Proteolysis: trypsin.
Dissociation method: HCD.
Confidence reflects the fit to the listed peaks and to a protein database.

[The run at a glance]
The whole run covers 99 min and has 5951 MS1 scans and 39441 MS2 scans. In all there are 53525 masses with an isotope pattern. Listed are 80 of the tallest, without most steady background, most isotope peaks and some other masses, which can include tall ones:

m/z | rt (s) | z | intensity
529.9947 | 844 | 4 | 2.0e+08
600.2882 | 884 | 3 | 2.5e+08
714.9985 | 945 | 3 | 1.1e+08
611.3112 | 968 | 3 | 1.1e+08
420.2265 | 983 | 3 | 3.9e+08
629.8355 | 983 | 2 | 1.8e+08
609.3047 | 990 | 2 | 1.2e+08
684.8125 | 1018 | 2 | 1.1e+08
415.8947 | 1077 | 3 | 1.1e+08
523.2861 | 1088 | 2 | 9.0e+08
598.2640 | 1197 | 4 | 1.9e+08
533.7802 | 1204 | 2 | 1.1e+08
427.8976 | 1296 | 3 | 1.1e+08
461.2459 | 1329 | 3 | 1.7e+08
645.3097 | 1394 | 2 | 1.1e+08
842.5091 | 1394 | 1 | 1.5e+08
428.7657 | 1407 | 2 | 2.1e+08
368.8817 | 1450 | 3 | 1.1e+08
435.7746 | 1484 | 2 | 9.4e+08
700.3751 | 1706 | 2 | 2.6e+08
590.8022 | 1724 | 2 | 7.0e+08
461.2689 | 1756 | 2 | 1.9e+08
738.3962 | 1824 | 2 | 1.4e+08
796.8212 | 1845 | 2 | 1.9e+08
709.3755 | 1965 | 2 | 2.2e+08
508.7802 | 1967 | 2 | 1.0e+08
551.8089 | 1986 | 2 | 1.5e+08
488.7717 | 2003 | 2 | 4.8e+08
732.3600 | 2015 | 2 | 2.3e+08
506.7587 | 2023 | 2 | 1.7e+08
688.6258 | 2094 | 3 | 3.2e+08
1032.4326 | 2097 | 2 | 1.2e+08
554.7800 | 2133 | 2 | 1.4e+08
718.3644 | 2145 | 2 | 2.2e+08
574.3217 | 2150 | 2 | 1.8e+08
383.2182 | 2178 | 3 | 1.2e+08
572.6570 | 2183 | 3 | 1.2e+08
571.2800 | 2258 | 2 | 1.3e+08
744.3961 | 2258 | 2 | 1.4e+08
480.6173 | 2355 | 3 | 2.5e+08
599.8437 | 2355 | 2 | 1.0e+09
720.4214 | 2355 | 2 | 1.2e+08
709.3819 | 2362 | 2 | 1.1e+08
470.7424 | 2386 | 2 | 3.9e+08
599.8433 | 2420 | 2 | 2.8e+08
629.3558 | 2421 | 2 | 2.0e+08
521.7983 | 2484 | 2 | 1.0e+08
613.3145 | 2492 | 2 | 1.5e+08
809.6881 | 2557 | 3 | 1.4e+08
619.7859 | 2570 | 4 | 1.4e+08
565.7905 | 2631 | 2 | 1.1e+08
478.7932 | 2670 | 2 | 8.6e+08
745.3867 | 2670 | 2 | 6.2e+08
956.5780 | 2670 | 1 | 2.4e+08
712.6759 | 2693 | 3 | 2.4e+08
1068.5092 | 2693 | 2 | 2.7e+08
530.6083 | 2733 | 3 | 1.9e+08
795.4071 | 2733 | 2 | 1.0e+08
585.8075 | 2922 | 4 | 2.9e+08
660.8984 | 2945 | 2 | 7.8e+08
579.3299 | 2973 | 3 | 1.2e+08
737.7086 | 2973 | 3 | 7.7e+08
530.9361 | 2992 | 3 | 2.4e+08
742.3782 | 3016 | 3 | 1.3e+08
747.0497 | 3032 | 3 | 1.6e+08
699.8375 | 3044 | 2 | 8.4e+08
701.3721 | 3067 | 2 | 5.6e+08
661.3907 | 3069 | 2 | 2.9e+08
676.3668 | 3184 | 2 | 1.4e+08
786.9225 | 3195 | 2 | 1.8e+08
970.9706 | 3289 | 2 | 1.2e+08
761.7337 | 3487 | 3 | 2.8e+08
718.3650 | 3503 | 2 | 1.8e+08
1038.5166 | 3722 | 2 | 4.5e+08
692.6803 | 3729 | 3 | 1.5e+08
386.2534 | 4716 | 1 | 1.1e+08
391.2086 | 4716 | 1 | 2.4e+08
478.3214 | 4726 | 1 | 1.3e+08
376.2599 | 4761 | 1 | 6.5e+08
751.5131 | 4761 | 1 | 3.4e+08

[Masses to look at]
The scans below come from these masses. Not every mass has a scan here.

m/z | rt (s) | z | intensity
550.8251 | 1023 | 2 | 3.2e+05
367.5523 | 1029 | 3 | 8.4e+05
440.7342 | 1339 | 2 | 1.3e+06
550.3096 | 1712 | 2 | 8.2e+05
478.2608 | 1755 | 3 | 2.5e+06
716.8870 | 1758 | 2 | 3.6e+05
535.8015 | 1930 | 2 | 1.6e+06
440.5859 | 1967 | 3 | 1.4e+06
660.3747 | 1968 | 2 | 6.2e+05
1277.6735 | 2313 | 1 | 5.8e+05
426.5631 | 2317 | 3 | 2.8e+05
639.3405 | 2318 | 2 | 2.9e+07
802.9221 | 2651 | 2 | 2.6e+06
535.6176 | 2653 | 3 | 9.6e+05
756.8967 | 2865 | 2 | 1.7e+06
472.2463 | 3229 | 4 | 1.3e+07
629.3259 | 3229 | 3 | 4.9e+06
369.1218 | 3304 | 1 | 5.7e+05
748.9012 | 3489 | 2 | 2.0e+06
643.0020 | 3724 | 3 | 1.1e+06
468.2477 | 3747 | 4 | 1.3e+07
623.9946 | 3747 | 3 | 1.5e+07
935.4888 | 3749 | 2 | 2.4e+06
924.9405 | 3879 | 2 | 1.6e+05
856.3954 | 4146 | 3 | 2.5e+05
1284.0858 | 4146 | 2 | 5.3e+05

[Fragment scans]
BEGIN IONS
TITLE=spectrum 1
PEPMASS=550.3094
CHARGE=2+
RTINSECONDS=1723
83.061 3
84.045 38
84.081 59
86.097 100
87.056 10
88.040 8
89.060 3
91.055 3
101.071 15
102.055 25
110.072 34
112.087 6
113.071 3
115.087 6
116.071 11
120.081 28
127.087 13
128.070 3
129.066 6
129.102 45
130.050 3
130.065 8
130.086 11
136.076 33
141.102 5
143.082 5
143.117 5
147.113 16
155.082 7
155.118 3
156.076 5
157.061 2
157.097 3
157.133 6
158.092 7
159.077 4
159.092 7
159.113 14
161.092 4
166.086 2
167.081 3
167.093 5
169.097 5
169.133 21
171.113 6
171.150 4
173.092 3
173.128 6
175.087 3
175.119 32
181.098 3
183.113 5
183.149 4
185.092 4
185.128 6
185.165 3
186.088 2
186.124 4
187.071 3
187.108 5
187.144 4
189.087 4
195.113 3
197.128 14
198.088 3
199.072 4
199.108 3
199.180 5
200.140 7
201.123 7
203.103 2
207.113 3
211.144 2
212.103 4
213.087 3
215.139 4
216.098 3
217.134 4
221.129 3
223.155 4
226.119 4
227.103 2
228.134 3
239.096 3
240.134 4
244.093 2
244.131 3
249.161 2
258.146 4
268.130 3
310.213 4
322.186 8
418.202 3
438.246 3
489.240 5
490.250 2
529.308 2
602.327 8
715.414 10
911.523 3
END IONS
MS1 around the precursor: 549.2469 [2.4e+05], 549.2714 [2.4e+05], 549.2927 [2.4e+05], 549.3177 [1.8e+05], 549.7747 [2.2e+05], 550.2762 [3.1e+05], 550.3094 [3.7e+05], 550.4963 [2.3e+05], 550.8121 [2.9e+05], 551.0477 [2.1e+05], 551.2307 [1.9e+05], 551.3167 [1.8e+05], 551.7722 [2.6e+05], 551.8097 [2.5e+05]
Sequences that fit: {"STPVLLAAGDR": "65%"}
Assigned peaks: immonium L/I (86.097) | immonium D (88.040) | immonium R-NH3 (112.087) | y1-NH3 (158.092) | a2 (161.092) | y1 (175.119) | b2 (189.087) | int(AGD) (244.093) | a3 (258.146) | b3-H2O (268.130) | int(PVL) (310.213) | y4 (418.202) | y5 (489.240) | y6 (602.327) | y7 (715.414) | y9 (911.523)

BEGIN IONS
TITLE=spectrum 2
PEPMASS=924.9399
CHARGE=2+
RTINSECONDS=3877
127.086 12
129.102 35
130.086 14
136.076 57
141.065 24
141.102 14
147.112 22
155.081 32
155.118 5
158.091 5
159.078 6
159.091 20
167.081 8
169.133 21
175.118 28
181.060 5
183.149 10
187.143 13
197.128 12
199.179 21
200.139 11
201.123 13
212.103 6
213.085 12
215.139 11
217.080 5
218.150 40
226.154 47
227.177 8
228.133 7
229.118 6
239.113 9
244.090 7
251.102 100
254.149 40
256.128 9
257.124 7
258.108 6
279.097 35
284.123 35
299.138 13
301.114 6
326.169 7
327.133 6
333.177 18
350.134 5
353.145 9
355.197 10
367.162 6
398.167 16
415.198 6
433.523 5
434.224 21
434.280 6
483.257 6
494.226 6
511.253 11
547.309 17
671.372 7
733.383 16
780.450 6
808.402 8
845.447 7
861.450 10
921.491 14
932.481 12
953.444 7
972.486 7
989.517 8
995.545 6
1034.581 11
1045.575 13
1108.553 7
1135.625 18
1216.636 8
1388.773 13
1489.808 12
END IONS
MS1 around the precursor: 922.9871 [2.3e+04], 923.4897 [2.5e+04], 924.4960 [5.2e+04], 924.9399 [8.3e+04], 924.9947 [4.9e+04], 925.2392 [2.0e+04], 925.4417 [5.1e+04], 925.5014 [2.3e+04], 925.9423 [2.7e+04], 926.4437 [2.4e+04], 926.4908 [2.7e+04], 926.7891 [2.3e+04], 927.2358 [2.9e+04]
Sequences that fit: {"DYAPGENLQQWLTDAK": "99%"}
Assigned peaks: y1-H2O (129.102) | y1-NH3 (130.086) | immonium Y (136.076) | y1 (147.112) | immonium W (159.091) | y2-H2O (200.139) | y2-NH3 (201.123) | y2 (218.150) | a2 (251.102) | b2 (279.097) | int(PGE) (284.123) | int(GEN) (301.114) | y3 (333.177) | b3 (350.134) | int(PGEN) (398.167) | y4 (434.224) | int(PGENL) (511.253) | y5 (547.309) | y6 (733.383) | y7 (861.450) | y8-NH3 (972.486) | y8 (989.517) | y10 (1216.636)

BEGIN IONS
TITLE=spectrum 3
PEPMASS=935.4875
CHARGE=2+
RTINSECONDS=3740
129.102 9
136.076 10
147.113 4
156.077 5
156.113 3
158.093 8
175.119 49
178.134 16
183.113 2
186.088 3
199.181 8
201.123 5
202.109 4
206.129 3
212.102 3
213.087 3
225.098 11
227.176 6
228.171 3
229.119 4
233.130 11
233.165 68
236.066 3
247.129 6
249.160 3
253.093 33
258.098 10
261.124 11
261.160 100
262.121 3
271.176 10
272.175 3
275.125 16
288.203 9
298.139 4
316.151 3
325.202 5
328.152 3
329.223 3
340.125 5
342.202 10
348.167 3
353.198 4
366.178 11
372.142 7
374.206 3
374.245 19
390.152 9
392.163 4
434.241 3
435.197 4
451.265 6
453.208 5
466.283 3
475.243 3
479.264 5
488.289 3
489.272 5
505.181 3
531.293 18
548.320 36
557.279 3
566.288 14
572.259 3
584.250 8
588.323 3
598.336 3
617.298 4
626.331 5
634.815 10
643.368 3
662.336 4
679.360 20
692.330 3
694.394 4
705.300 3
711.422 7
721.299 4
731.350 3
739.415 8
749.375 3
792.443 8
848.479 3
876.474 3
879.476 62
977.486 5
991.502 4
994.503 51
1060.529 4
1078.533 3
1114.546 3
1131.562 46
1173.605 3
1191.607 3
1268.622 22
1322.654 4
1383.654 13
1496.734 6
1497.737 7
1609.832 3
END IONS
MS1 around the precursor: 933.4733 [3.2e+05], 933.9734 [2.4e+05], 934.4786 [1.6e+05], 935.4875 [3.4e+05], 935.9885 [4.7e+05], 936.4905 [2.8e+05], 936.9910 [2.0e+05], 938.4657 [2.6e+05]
Sequences that fit: {"LFLLDHHDSIMPYLR": "98%"}
Assigned peaks: immonium Y (136.076) | y1-NH3 (158.093) | y1 (175.119) | int(SI-H2O) (183.113) | int(LL-CO) (199.181) | int(SI) (201.123) | int(DH-CO) (225.098) | int(LL) (227.176) | int(LD) (229.119) | int(PY-CO) (233.130) | a2 (233.165) | int(HH-CO) (247.129) | int(DH) (253.093) | int(PY) (261.124) | b2 (261.160) | y2-NH3 (271.176) | int(HH) (275.125) | y2 (288.203) | int(DSI-H2O) (298.139) | int(DSI) (316.151) | int(HDS) (340.125) | int(LLD) (342.202) | int(LDH) (366.178) | int(PYL) (374.206) | b3 (374.245) | int(DHH) (390.152) | int(MPY) (392.163) | y3-NH3 (434.241) | y3 (451.265) | int(HDSI) (453.208) | int(LLDH) (479.264) | int(FLLD) (489.272) | int(DHHD) (505.181) | y4-NH3 (531.293) | y4 (548.320) | y9-H2O²⁺ (557.279) | y9²⁺ (566.288) | y10²⁺ (634.815) | y5-NH3 (662.336) | y5 (679.360) | y11²⁺ (692.330) | a6 (711.422) | b6 (739.415) | y6 (792.443) | a7 (848.479) | b7 (876.474) | y7 (879.476) | y8-NH3 (977.486) | b8 (991.502) | y8 (994.503) | b9-H2O (1060.529) | b9 (1078.533) | y9-NH3 (1114.546) | y9 (1131.562) | b10-H2O (1173.605) | b10 (1191.607) | y10 (1268.622) | b11 (1322.654) | y11 (1383.654) | y12 (1496.734) | y12 13C (1497.737)

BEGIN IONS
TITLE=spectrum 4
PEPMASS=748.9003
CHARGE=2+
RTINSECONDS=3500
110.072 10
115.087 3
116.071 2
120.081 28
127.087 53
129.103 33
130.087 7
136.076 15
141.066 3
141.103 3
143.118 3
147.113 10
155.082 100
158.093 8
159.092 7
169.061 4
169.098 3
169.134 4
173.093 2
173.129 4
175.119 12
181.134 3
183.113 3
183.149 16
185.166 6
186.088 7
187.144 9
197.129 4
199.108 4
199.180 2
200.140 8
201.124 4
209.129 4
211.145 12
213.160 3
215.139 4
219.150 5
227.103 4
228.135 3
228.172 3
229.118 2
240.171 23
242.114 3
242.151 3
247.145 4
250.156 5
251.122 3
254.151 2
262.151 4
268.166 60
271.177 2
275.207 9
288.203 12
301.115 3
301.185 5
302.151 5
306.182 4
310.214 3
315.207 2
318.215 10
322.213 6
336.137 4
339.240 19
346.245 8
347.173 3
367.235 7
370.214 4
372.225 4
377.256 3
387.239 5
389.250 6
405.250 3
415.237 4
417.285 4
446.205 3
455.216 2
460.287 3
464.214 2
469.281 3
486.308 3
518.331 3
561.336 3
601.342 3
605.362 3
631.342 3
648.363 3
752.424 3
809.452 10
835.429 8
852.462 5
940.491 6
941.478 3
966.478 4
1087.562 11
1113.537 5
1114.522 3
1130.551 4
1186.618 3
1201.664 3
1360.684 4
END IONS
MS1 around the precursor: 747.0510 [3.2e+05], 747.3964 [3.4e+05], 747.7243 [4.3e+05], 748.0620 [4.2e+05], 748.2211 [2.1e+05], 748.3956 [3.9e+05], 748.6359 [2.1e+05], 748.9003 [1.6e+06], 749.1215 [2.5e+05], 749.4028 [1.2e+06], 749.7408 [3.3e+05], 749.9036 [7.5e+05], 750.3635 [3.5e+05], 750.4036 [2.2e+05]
Sequences that fit: no confident match

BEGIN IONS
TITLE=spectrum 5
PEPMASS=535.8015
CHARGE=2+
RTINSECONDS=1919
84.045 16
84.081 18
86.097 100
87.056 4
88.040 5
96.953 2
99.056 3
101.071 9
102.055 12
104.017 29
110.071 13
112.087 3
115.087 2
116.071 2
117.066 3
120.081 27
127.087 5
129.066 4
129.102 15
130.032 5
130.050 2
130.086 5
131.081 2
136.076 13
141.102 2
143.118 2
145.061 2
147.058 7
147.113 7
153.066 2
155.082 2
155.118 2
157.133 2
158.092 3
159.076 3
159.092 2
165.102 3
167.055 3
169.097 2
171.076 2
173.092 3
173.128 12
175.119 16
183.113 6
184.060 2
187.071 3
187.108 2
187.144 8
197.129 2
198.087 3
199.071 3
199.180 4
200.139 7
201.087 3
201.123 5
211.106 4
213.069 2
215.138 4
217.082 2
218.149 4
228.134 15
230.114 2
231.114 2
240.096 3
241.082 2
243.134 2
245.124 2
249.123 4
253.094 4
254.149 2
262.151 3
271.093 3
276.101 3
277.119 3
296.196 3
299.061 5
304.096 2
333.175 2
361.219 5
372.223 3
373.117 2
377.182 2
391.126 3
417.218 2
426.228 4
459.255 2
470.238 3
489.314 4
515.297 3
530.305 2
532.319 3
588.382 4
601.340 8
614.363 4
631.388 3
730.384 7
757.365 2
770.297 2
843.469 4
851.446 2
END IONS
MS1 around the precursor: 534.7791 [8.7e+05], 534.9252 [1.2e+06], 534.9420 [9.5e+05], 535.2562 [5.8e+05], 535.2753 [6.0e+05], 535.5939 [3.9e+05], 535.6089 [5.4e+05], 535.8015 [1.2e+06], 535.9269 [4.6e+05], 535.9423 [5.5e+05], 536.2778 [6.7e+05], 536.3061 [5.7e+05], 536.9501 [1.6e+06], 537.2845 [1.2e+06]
Sequences that fit: {"LNIEALQNR": "99%"}
Assigned peaks: immonium E-H2O (84.045) | immonium L/I (86.097) | immonium N (87.056) | immonium Q (101.071) | immonium E (102.055) | immonium R-NH3 (112.087) | y1-NH3 (158.092) | y1 (175.119) | a2 (200.139) | b2-NH3 (211.106) | b2 (228.134) | y3 (417.218) | y4 (530.305) | y5 (601.340) | y6 (730.384) | y7 (843.469)

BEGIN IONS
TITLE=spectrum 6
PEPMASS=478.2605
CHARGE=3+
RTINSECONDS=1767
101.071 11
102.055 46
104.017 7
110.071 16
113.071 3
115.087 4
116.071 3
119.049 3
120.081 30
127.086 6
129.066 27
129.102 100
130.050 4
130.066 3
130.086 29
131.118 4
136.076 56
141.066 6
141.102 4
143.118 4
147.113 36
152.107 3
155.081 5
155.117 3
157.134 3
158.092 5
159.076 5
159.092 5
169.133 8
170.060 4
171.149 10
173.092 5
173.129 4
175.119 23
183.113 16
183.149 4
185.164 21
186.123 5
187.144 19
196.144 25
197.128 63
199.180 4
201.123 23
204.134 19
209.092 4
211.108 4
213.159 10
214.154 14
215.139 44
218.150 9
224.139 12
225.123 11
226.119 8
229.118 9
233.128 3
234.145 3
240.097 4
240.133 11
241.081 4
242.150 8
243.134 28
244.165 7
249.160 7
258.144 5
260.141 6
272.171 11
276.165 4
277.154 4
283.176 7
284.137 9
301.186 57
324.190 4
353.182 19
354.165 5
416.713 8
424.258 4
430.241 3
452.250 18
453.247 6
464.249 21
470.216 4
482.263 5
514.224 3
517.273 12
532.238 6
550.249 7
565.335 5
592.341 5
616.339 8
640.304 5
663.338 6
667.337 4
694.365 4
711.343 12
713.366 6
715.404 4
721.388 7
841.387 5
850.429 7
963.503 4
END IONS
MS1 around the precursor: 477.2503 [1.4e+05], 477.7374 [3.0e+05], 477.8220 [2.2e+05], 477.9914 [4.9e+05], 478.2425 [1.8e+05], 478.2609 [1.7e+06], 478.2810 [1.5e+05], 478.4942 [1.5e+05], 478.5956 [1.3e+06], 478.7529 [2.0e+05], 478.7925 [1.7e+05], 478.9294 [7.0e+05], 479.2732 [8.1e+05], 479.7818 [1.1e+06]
Sequences that fit: {"QIEVLEEKYPGK": "99%"}
Assigned peaks: a1 (101.071) | immonium E (102.055) | y1-H2O (129.102) | y1-NH3 (130.086) | immonium Y (136.076) | y1 (147.113) | y2-H2O (186.123) | y2 (204.134) | a2 (214.154) | b2-H2O (224.139) | b2-NH3 (225.123) | b2 (242.150) | y3-H2O (283.176) | y3 (301.186) | b3-H2O (353.182) | b3-NH3 (354.165) | y7-H2O²⁺ (416.713) | b4-H2O (452.250) | y4 (464.249) | y8²⁺ (482.263) | int(EEKY) (550.249) | b5-H2O (565.335) | y5 (592.341) | y6 (721.388) | y7 (850.429)

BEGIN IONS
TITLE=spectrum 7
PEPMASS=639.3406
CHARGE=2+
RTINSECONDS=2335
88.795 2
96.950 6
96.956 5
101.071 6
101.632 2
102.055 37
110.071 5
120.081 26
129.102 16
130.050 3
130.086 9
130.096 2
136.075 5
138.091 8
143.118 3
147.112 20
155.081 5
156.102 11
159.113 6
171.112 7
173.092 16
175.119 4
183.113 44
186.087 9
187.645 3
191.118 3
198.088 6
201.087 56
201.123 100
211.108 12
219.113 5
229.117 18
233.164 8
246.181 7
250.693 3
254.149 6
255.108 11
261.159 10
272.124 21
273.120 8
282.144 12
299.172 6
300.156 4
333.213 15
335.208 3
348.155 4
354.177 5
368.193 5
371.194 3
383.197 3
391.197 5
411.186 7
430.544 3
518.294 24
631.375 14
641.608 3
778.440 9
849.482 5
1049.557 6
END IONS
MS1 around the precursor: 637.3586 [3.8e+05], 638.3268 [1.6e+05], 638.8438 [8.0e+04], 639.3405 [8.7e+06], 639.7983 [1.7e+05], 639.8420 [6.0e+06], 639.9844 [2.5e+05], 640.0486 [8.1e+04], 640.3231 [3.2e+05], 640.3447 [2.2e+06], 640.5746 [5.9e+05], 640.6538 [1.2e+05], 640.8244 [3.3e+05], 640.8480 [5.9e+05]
Sequences that fit: {"EVAEAFLGQSVK": "99%"}
Assigned peaks: immonium Q (101.071) | a1 (102.055) | immonium F (120.081) | y1-H2O (129.102) | y1-NH3 (130.086) | int(VA-CO) (143.118) | y1 (147.112) | int(VA) (171.112) | int(AE-CO) (173.092) | int(GQ) (186.087) | int(AF-CO) (191.118) | int(AE) (201.087) | a2 (201.123) | b2-H2O (211.108) | int(AF) (219.113) | b2 (229.117) | int(FL-CO) (233.164) | y2 (246.181) | int(GQS-H2O) (255.108) | int(FL) (261.159) | int(AEA) (272.124) | int(GQS) (273.120) | b3-H2O (282.144) | int(LGQ) (299.172) | b3 (300.156) | y3 (333.213) | int(EAF) (348.155) | int(VAEA) (371.194) | b4-H2O (411.186) | y5 (518.294) | y6 (631.375) | y7 (778.440) | y8 (849.482) | y10 (1049.557)

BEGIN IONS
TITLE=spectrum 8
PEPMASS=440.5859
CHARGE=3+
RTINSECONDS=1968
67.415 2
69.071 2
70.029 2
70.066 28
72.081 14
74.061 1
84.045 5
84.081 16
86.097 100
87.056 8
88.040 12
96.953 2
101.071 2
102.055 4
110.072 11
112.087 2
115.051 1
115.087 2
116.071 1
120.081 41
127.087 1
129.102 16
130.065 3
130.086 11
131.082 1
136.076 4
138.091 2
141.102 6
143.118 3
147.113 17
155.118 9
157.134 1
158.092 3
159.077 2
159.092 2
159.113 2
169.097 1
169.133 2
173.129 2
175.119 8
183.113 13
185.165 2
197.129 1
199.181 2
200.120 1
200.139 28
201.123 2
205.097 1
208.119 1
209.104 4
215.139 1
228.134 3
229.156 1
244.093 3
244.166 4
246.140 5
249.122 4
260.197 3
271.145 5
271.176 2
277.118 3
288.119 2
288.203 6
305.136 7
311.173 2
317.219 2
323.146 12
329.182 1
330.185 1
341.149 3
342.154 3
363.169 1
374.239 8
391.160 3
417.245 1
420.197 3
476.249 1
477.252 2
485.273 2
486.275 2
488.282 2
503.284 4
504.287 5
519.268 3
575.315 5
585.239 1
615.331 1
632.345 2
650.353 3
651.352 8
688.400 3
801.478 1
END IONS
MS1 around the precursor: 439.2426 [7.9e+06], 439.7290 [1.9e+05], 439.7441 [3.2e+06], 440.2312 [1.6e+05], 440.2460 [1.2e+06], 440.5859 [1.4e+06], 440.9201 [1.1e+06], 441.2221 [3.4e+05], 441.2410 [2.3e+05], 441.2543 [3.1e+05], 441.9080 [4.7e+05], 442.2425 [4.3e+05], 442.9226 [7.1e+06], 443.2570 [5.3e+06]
Sequences that fit: {"HANPVLLSAEIR": "99%"}
Assigned peaks: immonium P (70.066) | immonium V (72.081) | immonium E-H2O (84.045) | immonium L/I (86.097) | immonium N (87.056) | immonium E (102.055) | immonium H (110.072) | immonium R-NH3 (112.087) | y1-NH3 (158.092) | y1 (175.119) | y3-H2O²⁺ (200.120) | b2 (209.104) | y2-NH3 (271.176) | int(SAE) (288.119) | y2 (288.203) | b3-H2O (305.136) | int(NPV) (311.173) | b3 (323.146) | y3 (417.245) | b4 (420.197) | y4 (488.282) | b5 (519.268) | y5 (575.315) | b6 (632.345) | y6 (688.400) | y7 (801.478)
Likely interfering peptide: NLFEGGIK, charge 2, m/z 439.24; its peaks: y1 (147.113) | b2 (228.134) | y2 (260.197) | y3 (317.219) | y4 (374.239) | y5 (503.284) | y6 (650.353)

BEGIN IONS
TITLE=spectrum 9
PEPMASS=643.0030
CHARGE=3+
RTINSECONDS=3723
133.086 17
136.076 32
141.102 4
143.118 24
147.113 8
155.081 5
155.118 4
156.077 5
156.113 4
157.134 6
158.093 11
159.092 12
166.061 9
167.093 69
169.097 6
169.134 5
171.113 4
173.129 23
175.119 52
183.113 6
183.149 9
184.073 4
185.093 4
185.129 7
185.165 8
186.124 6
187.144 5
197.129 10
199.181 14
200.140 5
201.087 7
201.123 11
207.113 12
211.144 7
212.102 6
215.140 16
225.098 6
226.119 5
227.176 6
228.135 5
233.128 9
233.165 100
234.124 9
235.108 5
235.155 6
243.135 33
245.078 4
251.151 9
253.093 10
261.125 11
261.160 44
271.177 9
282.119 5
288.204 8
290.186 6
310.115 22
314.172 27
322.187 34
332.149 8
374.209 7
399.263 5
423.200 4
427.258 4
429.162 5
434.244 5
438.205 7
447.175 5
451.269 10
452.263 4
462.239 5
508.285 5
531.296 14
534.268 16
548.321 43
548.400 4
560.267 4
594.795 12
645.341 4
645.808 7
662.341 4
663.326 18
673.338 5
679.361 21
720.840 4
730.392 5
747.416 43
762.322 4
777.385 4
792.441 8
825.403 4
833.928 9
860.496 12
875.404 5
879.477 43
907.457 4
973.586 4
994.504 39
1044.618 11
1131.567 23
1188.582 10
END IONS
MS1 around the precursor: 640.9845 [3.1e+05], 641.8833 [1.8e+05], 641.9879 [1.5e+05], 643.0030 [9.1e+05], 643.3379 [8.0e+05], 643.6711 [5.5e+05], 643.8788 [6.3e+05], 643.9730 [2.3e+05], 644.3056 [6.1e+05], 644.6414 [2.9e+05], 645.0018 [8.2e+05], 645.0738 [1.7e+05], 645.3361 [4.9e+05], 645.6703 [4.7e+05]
Relative to scan 3, this peptide measures about 57.03 Da heavier. Recurring here: that scan's y1, y2, y3, y4, y5, y6, y7 and y8. Shifted by that mass, divided by the ion's charge: that scan's y9 to 1188.582, y9²⁺ to 594.795, y10²⁺ to 663.326, y11²⁺ to 720.840.
Sequences that fit: {"LFLLDHH[+57.0215]DSIMPYLR": "70%", "LFLLDH[+57.0215]HDSIMPYLR": "15%"}
Assigned peaks (top candidate): immonium Y (136.076) | y1-NH3 (158.093) | int(SI-CO) (173.129) | y1 (175.119) | int(SI-H2O) (183.113) | int(LL-CO) (199.181) | int(SI) (201.123) | int(DH-CO) (225.098) | int(LL) (227.176) | int(PY-CO) (233.128) | a2 (233.165) | int(DH) (253.093) | int(PY) (261.125) | b2 (261.160) | y2-NH3 (271.177) | int(H[+57.0215]D-CO) (282.119) | y2 (288.204) | int(H[+57.0215]D) (310.115) | int(HH[+57.0215]) (332.149) | int(PYL) (374.209) | y3-NH3 (434.244) | int(DHH[+57.0215]) (447.175) | y3 (451.269) | y4-NH3 (531.296) | y4 (548.321) | y9²⁺ (594.795) | y10²⁺ (663.326) | y5 (679.361) | y11²⁺ (720.840) | y12²⁺ (777.385) | y6 (792.441) | y13-NH3²⁺ (825.403) | y13²⁺ (833.928) | y7 (879.477) | y14²⁺ (907.457) | y8 (994.504) | y9 (1188.582)

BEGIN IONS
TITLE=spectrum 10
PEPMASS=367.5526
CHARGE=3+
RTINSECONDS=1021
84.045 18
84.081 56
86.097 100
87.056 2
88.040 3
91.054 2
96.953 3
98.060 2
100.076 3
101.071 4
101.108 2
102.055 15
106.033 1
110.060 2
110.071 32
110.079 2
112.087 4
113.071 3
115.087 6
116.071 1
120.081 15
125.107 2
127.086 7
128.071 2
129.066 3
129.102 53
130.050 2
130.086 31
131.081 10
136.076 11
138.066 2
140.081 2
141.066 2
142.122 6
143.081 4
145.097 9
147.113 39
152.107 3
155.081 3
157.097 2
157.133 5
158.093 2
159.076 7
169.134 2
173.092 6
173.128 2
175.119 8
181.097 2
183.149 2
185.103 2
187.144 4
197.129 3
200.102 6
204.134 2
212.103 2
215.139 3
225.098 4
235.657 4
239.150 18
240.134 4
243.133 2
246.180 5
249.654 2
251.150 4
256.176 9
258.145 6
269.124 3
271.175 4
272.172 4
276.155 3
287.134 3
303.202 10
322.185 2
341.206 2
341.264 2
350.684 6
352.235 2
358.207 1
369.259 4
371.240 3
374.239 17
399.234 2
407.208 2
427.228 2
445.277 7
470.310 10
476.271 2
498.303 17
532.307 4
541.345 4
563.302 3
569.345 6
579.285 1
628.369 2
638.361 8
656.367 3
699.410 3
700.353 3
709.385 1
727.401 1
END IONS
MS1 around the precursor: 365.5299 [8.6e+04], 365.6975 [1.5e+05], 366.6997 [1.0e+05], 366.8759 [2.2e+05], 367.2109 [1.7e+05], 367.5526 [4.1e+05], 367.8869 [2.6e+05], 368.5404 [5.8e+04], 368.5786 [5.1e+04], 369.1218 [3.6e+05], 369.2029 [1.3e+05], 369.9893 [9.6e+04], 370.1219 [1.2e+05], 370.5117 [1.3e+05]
Sequences that fit: {"VRLEASAAGVK": "99%"}
Assigned peaks: immonium E-H2O (84.045) | immonium K-NH3 (84.081) | immonium L/I (86.097) | int(AG-CO) (101.071) | immonium K (101.108) | immonium E (102.055) | immonium R-NH3 (112.087) | int(AA-CO) (115.087) | b2-NH3²⁺ (120.081) | int(AG) (129.066) | y1-H2O (129.102) | y1-NH3 (130.086) | int(AS-CO) (131.081) | int(AS-H2O) (141.066) | int(AA) (143.081) | y1 (147.113) | y3²⁺ (152.107) | int(GV) (157.097) | int(AS) (159.076) | int(AAG) (200.102) | int(LE-CO) (215.139) | b2-NH3 (239.150) | int(LE) (243.133) | y2 (246.180) | b4²⁺ (249.654) | b2 (256.176) | y6-NH3²⁺ (258.145) | int(SAAG) (287.134) | y3 (303.202) | a3 (341.264) | b3-NH3 (352.235) | b3 (369.259) | y4 (374.239) | int(RLE) (399.234) | y5 (445.277) | a4 (470.310) | b4 (498.303) | y6 (532.307) | a5 (541.345) | b5 (569.345) | b6-H2O (638.361) | b6 (656.367) | a7 (699.410) | b7 (727.401)

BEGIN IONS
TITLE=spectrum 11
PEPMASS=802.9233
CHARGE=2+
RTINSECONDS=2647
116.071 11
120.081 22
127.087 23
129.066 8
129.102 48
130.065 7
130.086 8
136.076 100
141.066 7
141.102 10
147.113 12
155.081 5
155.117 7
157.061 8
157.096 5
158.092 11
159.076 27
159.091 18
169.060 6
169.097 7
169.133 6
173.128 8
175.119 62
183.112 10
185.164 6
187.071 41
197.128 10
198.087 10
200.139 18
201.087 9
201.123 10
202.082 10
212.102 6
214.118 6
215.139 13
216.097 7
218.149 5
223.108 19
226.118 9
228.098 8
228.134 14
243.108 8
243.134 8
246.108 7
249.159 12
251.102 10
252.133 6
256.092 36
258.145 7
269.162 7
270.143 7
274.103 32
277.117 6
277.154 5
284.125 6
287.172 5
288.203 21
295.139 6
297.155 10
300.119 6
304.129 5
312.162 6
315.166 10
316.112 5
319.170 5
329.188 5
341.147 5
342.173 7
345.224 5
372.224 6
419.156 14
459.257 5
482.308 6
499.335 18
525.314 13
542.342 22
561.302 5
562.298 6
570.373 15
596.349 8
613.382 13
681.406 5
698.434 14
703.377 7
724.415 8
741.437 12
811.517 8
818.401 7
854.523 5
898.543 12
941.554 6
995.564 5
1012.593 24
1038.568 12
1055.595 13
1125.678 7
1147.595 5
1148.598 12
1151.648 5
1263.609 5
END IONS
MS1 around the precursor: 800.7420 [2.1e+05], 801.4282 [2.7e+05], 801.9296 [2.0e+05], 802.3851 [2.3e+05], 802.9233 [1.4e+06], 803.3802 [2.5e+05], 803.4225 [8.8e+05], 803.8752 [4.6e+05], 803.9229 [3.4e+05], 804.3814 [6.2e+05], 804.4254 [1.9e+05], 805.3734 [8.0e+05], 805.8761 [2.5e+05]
Sequences that fit: {"DASYLNSLQAPVK[+43.0058]R": "85%"}
Assigned peaks: immonium Y (136.076) | y1-NH3 (158.092) | a2 (159.076) | b2-H2O (169.060) | y1 (175.119) | b2 (187.071) | a3 (246.108) | b3-H2O (256.092) | b3 (274.103) | int(QAP) (297.155) | int(LNS) (315.166) | b4-H2O (419.156) | y4-NH3 (525.314) | y4 (542.342) | y5-NH3 (596.349) | y5 (613.382) | y6-NH3 (724.415) | y6 (741.437) | y7 (854.523) | y8 (941.554) | y9-NH3 (1038.568) | y9 (1055.595) | y10-NH3 (1151.648)

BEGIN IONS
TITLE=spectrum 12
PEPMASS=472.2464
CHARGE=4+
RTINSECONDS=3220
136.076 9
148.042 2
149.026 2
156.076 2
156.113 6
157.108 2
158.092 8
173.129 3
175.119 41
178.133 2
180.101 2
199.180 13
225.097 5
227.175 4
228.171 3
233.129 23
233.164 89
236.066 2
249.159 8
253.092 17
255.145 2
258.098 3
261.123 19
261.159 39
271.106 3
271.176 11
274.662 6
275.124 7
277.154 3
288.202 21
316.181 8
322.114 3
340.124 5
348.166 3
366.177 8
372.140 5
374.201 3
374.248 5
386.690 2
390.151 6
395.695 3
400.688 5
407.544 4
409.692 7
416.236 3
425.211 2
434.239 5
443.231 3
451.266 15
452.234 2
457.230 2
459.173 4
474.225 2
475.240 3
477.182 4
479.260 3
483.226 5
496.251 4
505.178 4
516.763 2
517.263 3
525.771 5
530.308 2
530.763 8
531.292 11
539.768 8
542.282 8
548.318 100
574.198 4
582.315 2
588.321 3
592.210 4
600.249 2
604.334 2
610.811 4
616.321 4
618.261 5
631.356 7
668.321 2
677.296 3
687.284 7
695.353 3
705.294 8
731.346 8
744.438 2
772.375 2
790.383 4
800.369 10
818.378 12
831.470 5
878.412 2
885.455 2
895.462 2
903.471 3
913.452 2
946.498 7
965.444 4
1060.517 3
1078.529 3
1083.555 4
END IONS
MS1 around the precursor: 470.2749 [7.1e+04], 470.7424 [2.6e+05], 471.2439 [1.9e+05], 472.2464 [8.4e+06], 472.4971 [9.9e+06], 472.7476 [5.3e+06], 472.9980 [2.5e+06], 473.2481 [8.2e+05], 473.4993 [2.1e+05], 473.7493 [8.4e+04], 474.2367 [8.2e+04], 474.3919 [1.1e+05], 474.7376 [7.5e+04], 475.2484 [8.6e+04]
Against scan 3, the neutral mass is about 16.00 Da heavier. The peaks in common include that scan's b2, b9, y1, y2, y3 and y4. Shifted by that mass: that scan's y5 to 695.353, y7 to 895.462.
Sequences that fit: {"LFLLDHHDSIM[+15.9949]PYLR": "98%"}
Assigned peaks: immonium Y (136.076) | y1-H2O (157.108) | y1-NH3 (158.092) | y1 (175.119) | int(LL-CO) (199.180) | int(DH-CO) (225.097) | int(LL) (227.175) | int(PY-CO) (233.129) | a2 (233.164) | int(YL-CO) (249.159) | int(DH) (253.092) | int(PY) (261.123) | b2 (261.159) | y2-NH3 (271.176) | y4²⁺ (274.662) | int(HH) (275.124) | int(YL) (277.154) | y2 (288.202) | int(HDS-H2O) (322.114) | int(HDS) (340.124) | int(LDH) (366.177) | int(DHH) (390.151) | y3-NH3 (434.239) | y3 (451.266) | int(HHDS) (477.182) | int(LLDH) (479.260) | b8²⁺ (496.251) | int(DHHD) (505.178) | y4-H2O (530.308) | b9-H2O²⁺ (530.763) | y4-NH3 (531.292) | b9²⁺ (539.768) | y4 (548.318) | y5-CH4SO (631.356) | y5 (695.353) | y6-CH4SO (744.438) | y7-CH4SO (831.470) | y7 (895.462) | y8-CH4SO (946.498) | b9-H2O (1060.517) | b9 (1078.529) | y9-CH4SO (1083.555)

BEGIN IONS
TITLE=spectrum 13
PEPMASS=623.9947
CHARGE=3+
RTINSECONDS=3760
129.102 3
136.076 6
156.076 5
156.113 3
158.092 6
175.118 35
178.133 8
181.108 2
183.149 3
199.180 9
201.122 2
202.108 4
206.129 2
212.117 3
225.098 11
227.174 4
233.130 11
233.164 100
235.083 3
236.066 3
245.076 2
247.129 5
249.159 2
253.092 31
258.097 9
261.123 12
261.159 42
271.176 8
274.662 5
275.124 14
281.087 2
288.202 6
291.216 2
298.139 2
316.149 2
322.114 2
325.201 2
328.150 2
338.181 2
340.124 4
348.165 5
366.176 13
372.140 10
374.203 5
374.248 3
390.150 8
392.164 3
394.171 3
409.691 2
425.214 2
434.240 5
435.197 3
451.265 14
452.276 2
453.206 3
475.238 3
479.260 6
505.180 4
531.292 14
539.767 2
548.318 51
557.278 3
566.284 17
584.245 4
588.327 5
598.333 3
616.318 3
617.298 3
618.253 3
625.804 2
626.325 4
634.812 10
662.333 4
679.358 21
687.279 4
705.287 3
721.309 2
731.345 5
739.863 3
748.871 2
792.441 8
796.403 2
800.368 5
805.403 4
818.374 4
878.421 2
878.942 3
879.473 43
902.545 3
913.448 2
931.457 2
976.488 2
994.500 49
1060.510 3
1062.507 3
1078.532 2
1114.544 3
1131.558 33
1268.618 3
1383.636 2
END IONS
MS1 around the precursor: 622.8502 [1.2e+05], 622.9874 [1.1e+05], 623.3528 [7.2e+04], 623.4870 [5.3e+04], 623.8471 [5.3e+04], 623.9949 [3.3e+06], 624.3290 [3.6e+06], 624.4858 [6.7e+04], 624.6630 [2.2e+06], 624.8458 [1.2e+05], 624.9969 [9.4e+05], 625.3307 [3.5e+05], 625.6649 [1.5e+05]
The same neutral mass as scan 3, at another charge and at about the same time. Shared peaks include scan 3's y6, y7, y8, y9, y9²⁺, y10, y10²⁺ and y11.
Sequences that fit: {"LFLLDHHDSIMPYLR": "98%"}
Assigned peaks: immonium Y (136.076) | y1-NH3 (158.092) | y1 (175.118) | int(LL-CO) (199.180) | int(SI) (201.122) | int(DH-CO) (225.098) | int(LL) (227.174) | int(PY-CO) (233.130) | a2 (233.164) | int(HH-CO) (247.129) | int(DH) (253.092) | int(PY) (261.123) | b2 (261.159) | y2-NH3 (271.176) | y4²⁺ (274.662) | int(HH) (275.124) | y2 (288.202) | int(DSI-H2O) (298.139) | int(DSI) (316.149) | int(HDS-H2O) (322.114) | int(HDS) (340.124) | int(LDH) (366.176) | int(DHH) (390.150) | int(MPY) (392.164) | y3-NH3 (434.240) | y3 (451.265) | int(HDSI) (453.206) | int(LLDH) (479.260) | int(DHHD) (505.180) | y4-NH3 (531.292) | b9²⁺ (539.767) | y4 (548.318) | y9-H2O²⁺ (557.278) | y9²⁺ (566.284) | y10-H2O²⁺ (625.804) | y10²⁺ (634.812) | y5-NH3 (662.333) | y5 (679.358) | y12-H2O²⁺ (739.863) | y12²⁺ (748.871) | y6 (792.441) | y13-H2O²⁺ (796.403) | y13²⁺ (805.403) | y14²⁺ (878.942) | y7 (879.473) | y8-H2O (976.488) | y8 (994.500) | b9-H2O (1060.510) | b9 (1078.532) | y9 (1131.558) | y10 (1268.618) | y11 (1383.636)

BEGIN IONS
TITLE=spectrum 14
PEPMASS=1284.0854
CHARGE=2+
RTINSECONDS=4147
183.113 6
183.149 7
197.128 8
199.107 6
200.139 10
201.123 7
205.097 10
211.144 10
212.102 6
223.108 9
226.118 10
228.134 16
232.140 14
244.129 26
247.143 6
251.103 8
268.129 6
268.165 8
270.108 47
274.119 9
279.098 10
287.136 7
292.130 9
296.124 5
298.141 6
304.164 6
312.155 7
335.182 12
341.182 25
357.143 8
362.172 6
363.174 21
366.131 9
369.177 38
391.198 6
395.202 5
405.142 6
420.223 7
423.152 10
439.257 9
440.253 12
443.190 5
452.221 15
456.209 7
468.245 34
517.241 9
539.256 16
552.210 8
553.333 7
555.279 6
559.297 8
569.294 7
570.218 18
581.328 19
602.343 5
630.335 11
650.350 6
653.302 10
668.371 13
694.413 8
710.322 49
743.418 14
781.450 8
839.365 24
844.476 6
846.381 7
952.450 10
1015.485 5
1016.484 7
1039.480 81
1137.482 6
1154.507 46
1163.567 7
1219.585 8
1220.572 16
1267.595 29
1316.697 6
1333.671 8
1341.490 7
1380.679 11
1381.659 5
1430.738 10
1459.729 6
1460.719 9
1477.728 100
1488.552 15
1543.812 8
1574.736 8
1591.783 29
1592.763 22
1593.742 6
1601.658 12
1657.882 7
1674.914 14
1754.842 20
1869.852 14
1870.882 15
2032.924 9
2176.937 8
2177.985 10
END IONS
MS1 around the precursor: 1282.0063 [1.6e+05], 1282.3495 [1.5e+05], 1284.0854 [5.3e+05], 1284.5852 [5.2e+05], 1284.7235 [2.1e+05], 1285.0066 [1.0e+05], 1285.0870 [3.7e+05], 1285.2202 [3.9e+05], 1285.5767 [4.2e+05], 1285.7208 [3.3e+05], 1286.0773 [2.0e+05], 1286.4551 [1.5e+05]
Sequences that fit: {"SGVFGSYDYNPLLDSLEGNSGYGR": "99%"}
Assigned peaks: int(SL-H2O) (183.113) | int(PL-CO) (183.149) | int(SL) (201.123) | int(FG) (205.097) | int(PL) (211.144) | int(NP) (212.102) | int(SY-CO) (223.108) | b3-H2O (226.118) | y2 (232.140) | b3 (244.129) | int(VF) (247.143) | int(SY) (251.103) | int(FGS-H2O) (274.119) | int(YD) (279.098) | int(FGS) (292.130) | int(GVF) (304.164) | int(SYD) (366.131) | b4 (391.198) | y3 (395.202) | int(GSYD) (423.152) | int(PLLD) (439.257) | y4 (452.221) | b6-H2O (517.241) | y5 (539.256) | y6 (653.302) | y7 (710.322) | y8 (839.365) | y9 (952.450) | y10 (1039.480) | y11-NH3 (1137.482) | y11 (1154.507) | y12 (1267.595) | y13 (1380.679) | y14-H2O (1459.729) | y14 (1477.728) | y15-NH3 (1574.736) | y15 (1591.783) | y16 (1754.842) | y17 (1869.852) | y18 (2032.924)

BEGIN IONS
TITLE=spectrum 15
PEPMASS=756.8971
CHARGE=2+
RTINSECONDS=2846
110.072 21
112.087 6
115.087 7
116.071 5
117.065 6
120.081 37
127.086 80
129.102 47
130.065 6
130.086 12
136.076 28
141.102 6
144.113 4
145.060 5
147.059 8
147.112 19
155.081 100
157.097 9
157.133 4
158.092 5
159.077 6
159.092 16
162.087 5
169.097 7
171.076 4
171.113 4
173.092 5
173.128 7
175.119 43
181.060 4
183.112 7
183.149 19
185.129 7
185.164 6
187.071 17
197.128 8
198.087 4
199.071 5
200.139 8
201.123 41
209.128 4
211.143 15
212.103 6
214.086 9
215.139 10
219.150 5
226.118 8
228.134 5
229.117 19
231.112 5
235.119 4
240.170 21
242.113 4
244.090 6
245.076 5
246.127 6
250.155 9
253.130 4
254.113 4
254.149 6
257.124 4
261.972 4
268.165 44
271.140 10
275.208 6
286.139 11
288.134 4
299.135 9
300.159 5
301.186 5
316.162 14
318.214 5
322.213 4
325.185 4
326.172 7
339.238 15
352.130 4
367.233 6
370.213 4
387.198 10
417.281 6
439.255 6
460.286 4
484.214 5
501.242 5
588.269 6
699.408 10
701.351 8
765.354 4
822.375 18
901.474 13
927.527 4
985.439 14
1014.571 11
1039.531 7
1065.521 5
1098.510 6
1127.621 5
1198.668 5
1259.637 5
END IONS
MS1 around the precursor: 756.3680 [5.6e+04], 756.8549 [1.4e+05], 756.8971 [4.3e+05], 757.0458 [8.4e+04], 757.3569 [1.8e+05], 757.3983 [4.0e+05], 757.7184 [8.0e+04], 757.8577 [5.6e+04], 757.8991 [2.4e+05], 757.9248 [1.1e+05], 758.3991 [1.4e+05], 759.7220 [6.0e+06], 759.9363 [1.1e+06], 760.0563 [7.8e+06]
Sequences that fit: {"GPLVFM[+15.9949]GFSTAAK[+43.0058]K": "40%"}
Assigned peaks: immonium F (120.081) | a2 (127.086) | y1-H2O (129.102) | y1-NH3 (130.086) | y1 (147.112) | b2 (155.081) | a3 (240.170) | b3-H2O (250.155) | b3 (268.165) | y2-NH3 (301.186) | y2 (318.214) | a4 (339.238) | int(FM[+15.9949]G) (352.130) | b4 (367.233) | y4 (460.286)

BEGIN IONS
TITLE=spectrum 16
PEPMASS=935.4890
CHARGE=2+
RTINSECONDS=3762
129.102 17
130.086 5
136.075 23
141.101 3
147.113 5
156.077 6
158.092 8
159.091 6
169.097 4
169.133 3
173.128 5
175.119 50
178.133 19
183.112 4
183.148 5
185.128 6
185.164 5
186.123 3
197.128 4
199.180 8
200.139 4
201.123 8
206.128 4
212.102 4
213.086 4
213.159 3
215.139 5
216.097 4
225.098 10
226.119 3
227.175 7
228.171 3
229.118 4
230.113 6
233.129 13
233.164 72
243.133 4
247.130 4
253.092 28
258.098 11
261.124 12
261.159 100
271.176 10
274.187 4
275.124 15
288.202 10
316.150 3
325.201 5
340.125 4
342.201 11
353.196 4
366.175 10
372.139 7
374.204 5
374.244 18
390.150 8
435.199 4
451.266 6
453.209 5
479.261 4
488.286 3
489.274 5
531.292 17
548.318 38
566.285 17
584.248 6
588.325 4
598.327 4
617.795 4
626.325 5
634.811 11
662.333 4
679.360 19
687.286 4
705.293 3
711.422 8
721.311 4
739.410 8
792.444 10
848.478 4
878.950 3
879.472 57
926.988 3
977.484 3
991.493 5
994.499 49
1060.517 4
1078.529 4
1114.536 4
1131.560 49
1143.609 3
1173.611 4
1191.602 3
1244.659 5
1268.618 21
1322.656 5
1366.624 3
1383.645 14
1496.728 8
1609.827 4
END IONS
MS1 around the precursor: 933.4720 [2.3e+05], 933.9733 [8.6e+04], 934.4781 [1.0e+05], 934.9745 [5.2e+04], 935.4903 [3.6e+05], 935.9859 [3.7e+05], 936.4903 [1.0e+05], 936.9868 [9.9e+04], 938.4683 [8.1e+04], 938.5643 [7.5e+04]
The same neutral mass as scan 13, in a different charge state and at about the same time. Shared peaks include that scan's y7, y8, y9, y9²⁺, y10, y10²⁺, y11 and y14²⁺.
Sequences that fit: {"LFLLDHHDSIMPYLR": "98%"}
Assigned peaks: immonium Y (136.075) | y1-NH3 (158.092) | int(SI-CO) (173.128) | y1 (175.119) | int(SI-H2O) (183.112) | int(LL-CO) (199.180) | int(SI) (201.123) | int(DH-CO) (225.098) | int(LL) (227.175) | int(LD) (229.118) | int(PY-CO) (233.129) | a2 (233.164) | int(HH-CO) (247.130) | int(DH) (253.092) | int(PY) (261.124) | b2 (261.159) | y2-NH3 (271.176) | int(HH) (275.124) | y2 (288.202) | int(DSI) (316.150) | int(HDS) (340.125) | int(LLD) (342.201) | int(LDH) (366.175) | int(PYL) (374.204) | b3 (374.244) | int(DHH) (390.150) | y3 (451.266) | int(HDSI) (453.209) | int(LLDH) (479.261) | y4-NH3 (531.292) | y4 (548.318) | y9²⁺ (566.285) | y10²⁺ (634.811) | y5-NH3 (662.333) | y5 (679.360) | a6 (711.422) | b6 (739.410) | y6 (792.444) | y14²⁺ (878.950) | y7 (879.472) | y8-NH3 (977.484) | b8 (991.493) | y8 (994.499) | b9-H2O (1060.517) | b9 (1078.529) | y9-NH3 (1114.536) | y9 (1131.560) | b10-H2O (1173.611) | b10 (1191.602) | y10 (1268.618) | b11 (1322.656) | y11-NH3 (1366.624) | y11 (1383.645) | y12 (1496.728) | y13 (1609.827)

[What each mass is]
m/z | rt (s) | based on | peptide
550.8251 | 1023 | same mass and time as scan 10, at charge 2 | VRLEASAAGVK
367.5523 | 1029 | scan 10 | VRLEASAAGVK
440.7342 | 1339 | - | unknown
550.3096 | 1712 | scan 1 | STPVLLAAGDR (uncertain)
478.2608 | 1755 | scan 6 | QIEVLEEKYPGK
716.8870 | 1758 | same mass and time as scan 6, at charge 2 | QIEVLEEKYPGK
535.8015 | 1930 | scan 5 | LNIEALQNR
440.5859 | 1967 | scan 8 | HANPVLLSAEIR
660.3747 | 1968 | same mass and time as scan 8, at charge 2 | HANPVLLSAEIR
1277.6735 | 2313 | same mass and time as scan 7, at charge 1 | EVAEAFLGQSVK
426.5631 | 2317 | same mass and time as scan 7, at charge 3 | EVAEAFLGQSVK
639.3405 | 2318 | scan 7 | EVAEAFLGQSVK
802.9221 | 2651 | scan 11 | DASYLNSLQAPVK[+43.0058]R
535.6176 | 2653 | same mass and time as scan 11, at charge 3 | DASYLNSLQAPVK[+43.0058]R
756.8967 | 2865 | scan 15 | GPLVFM[+15.9949]GFSTAAK[+43.0058]K (only a guess)
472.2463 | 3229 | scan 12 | LFLLDHHDSIM[+15.9949]PYLR
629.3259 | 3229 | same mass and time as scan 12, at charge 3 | LFLLDHHDSIM[+15.9949]PYLR
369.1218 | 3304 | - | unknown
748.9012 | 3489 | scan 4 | unknown
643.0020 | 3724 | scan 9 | LFLLDHH[+57.0215]DSIMPYLR (site uncertain)
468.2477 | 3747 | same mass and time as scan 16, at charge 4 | LFLLDHHDSIMPYLR
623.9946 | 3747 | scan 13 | LFLLDHHDSIMPYLR
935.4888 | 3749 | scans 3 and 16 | LFLLDHHDSIMPYLR
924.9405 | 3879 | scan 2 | DYAPGENLQQWLTDAK
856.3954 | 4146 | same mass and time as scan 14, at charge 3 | SGVFGSYDYNPLLDSLEGNSGYGR
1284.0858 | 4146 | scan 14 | SGVFGSYDYNPLLDSLEGNSGYGR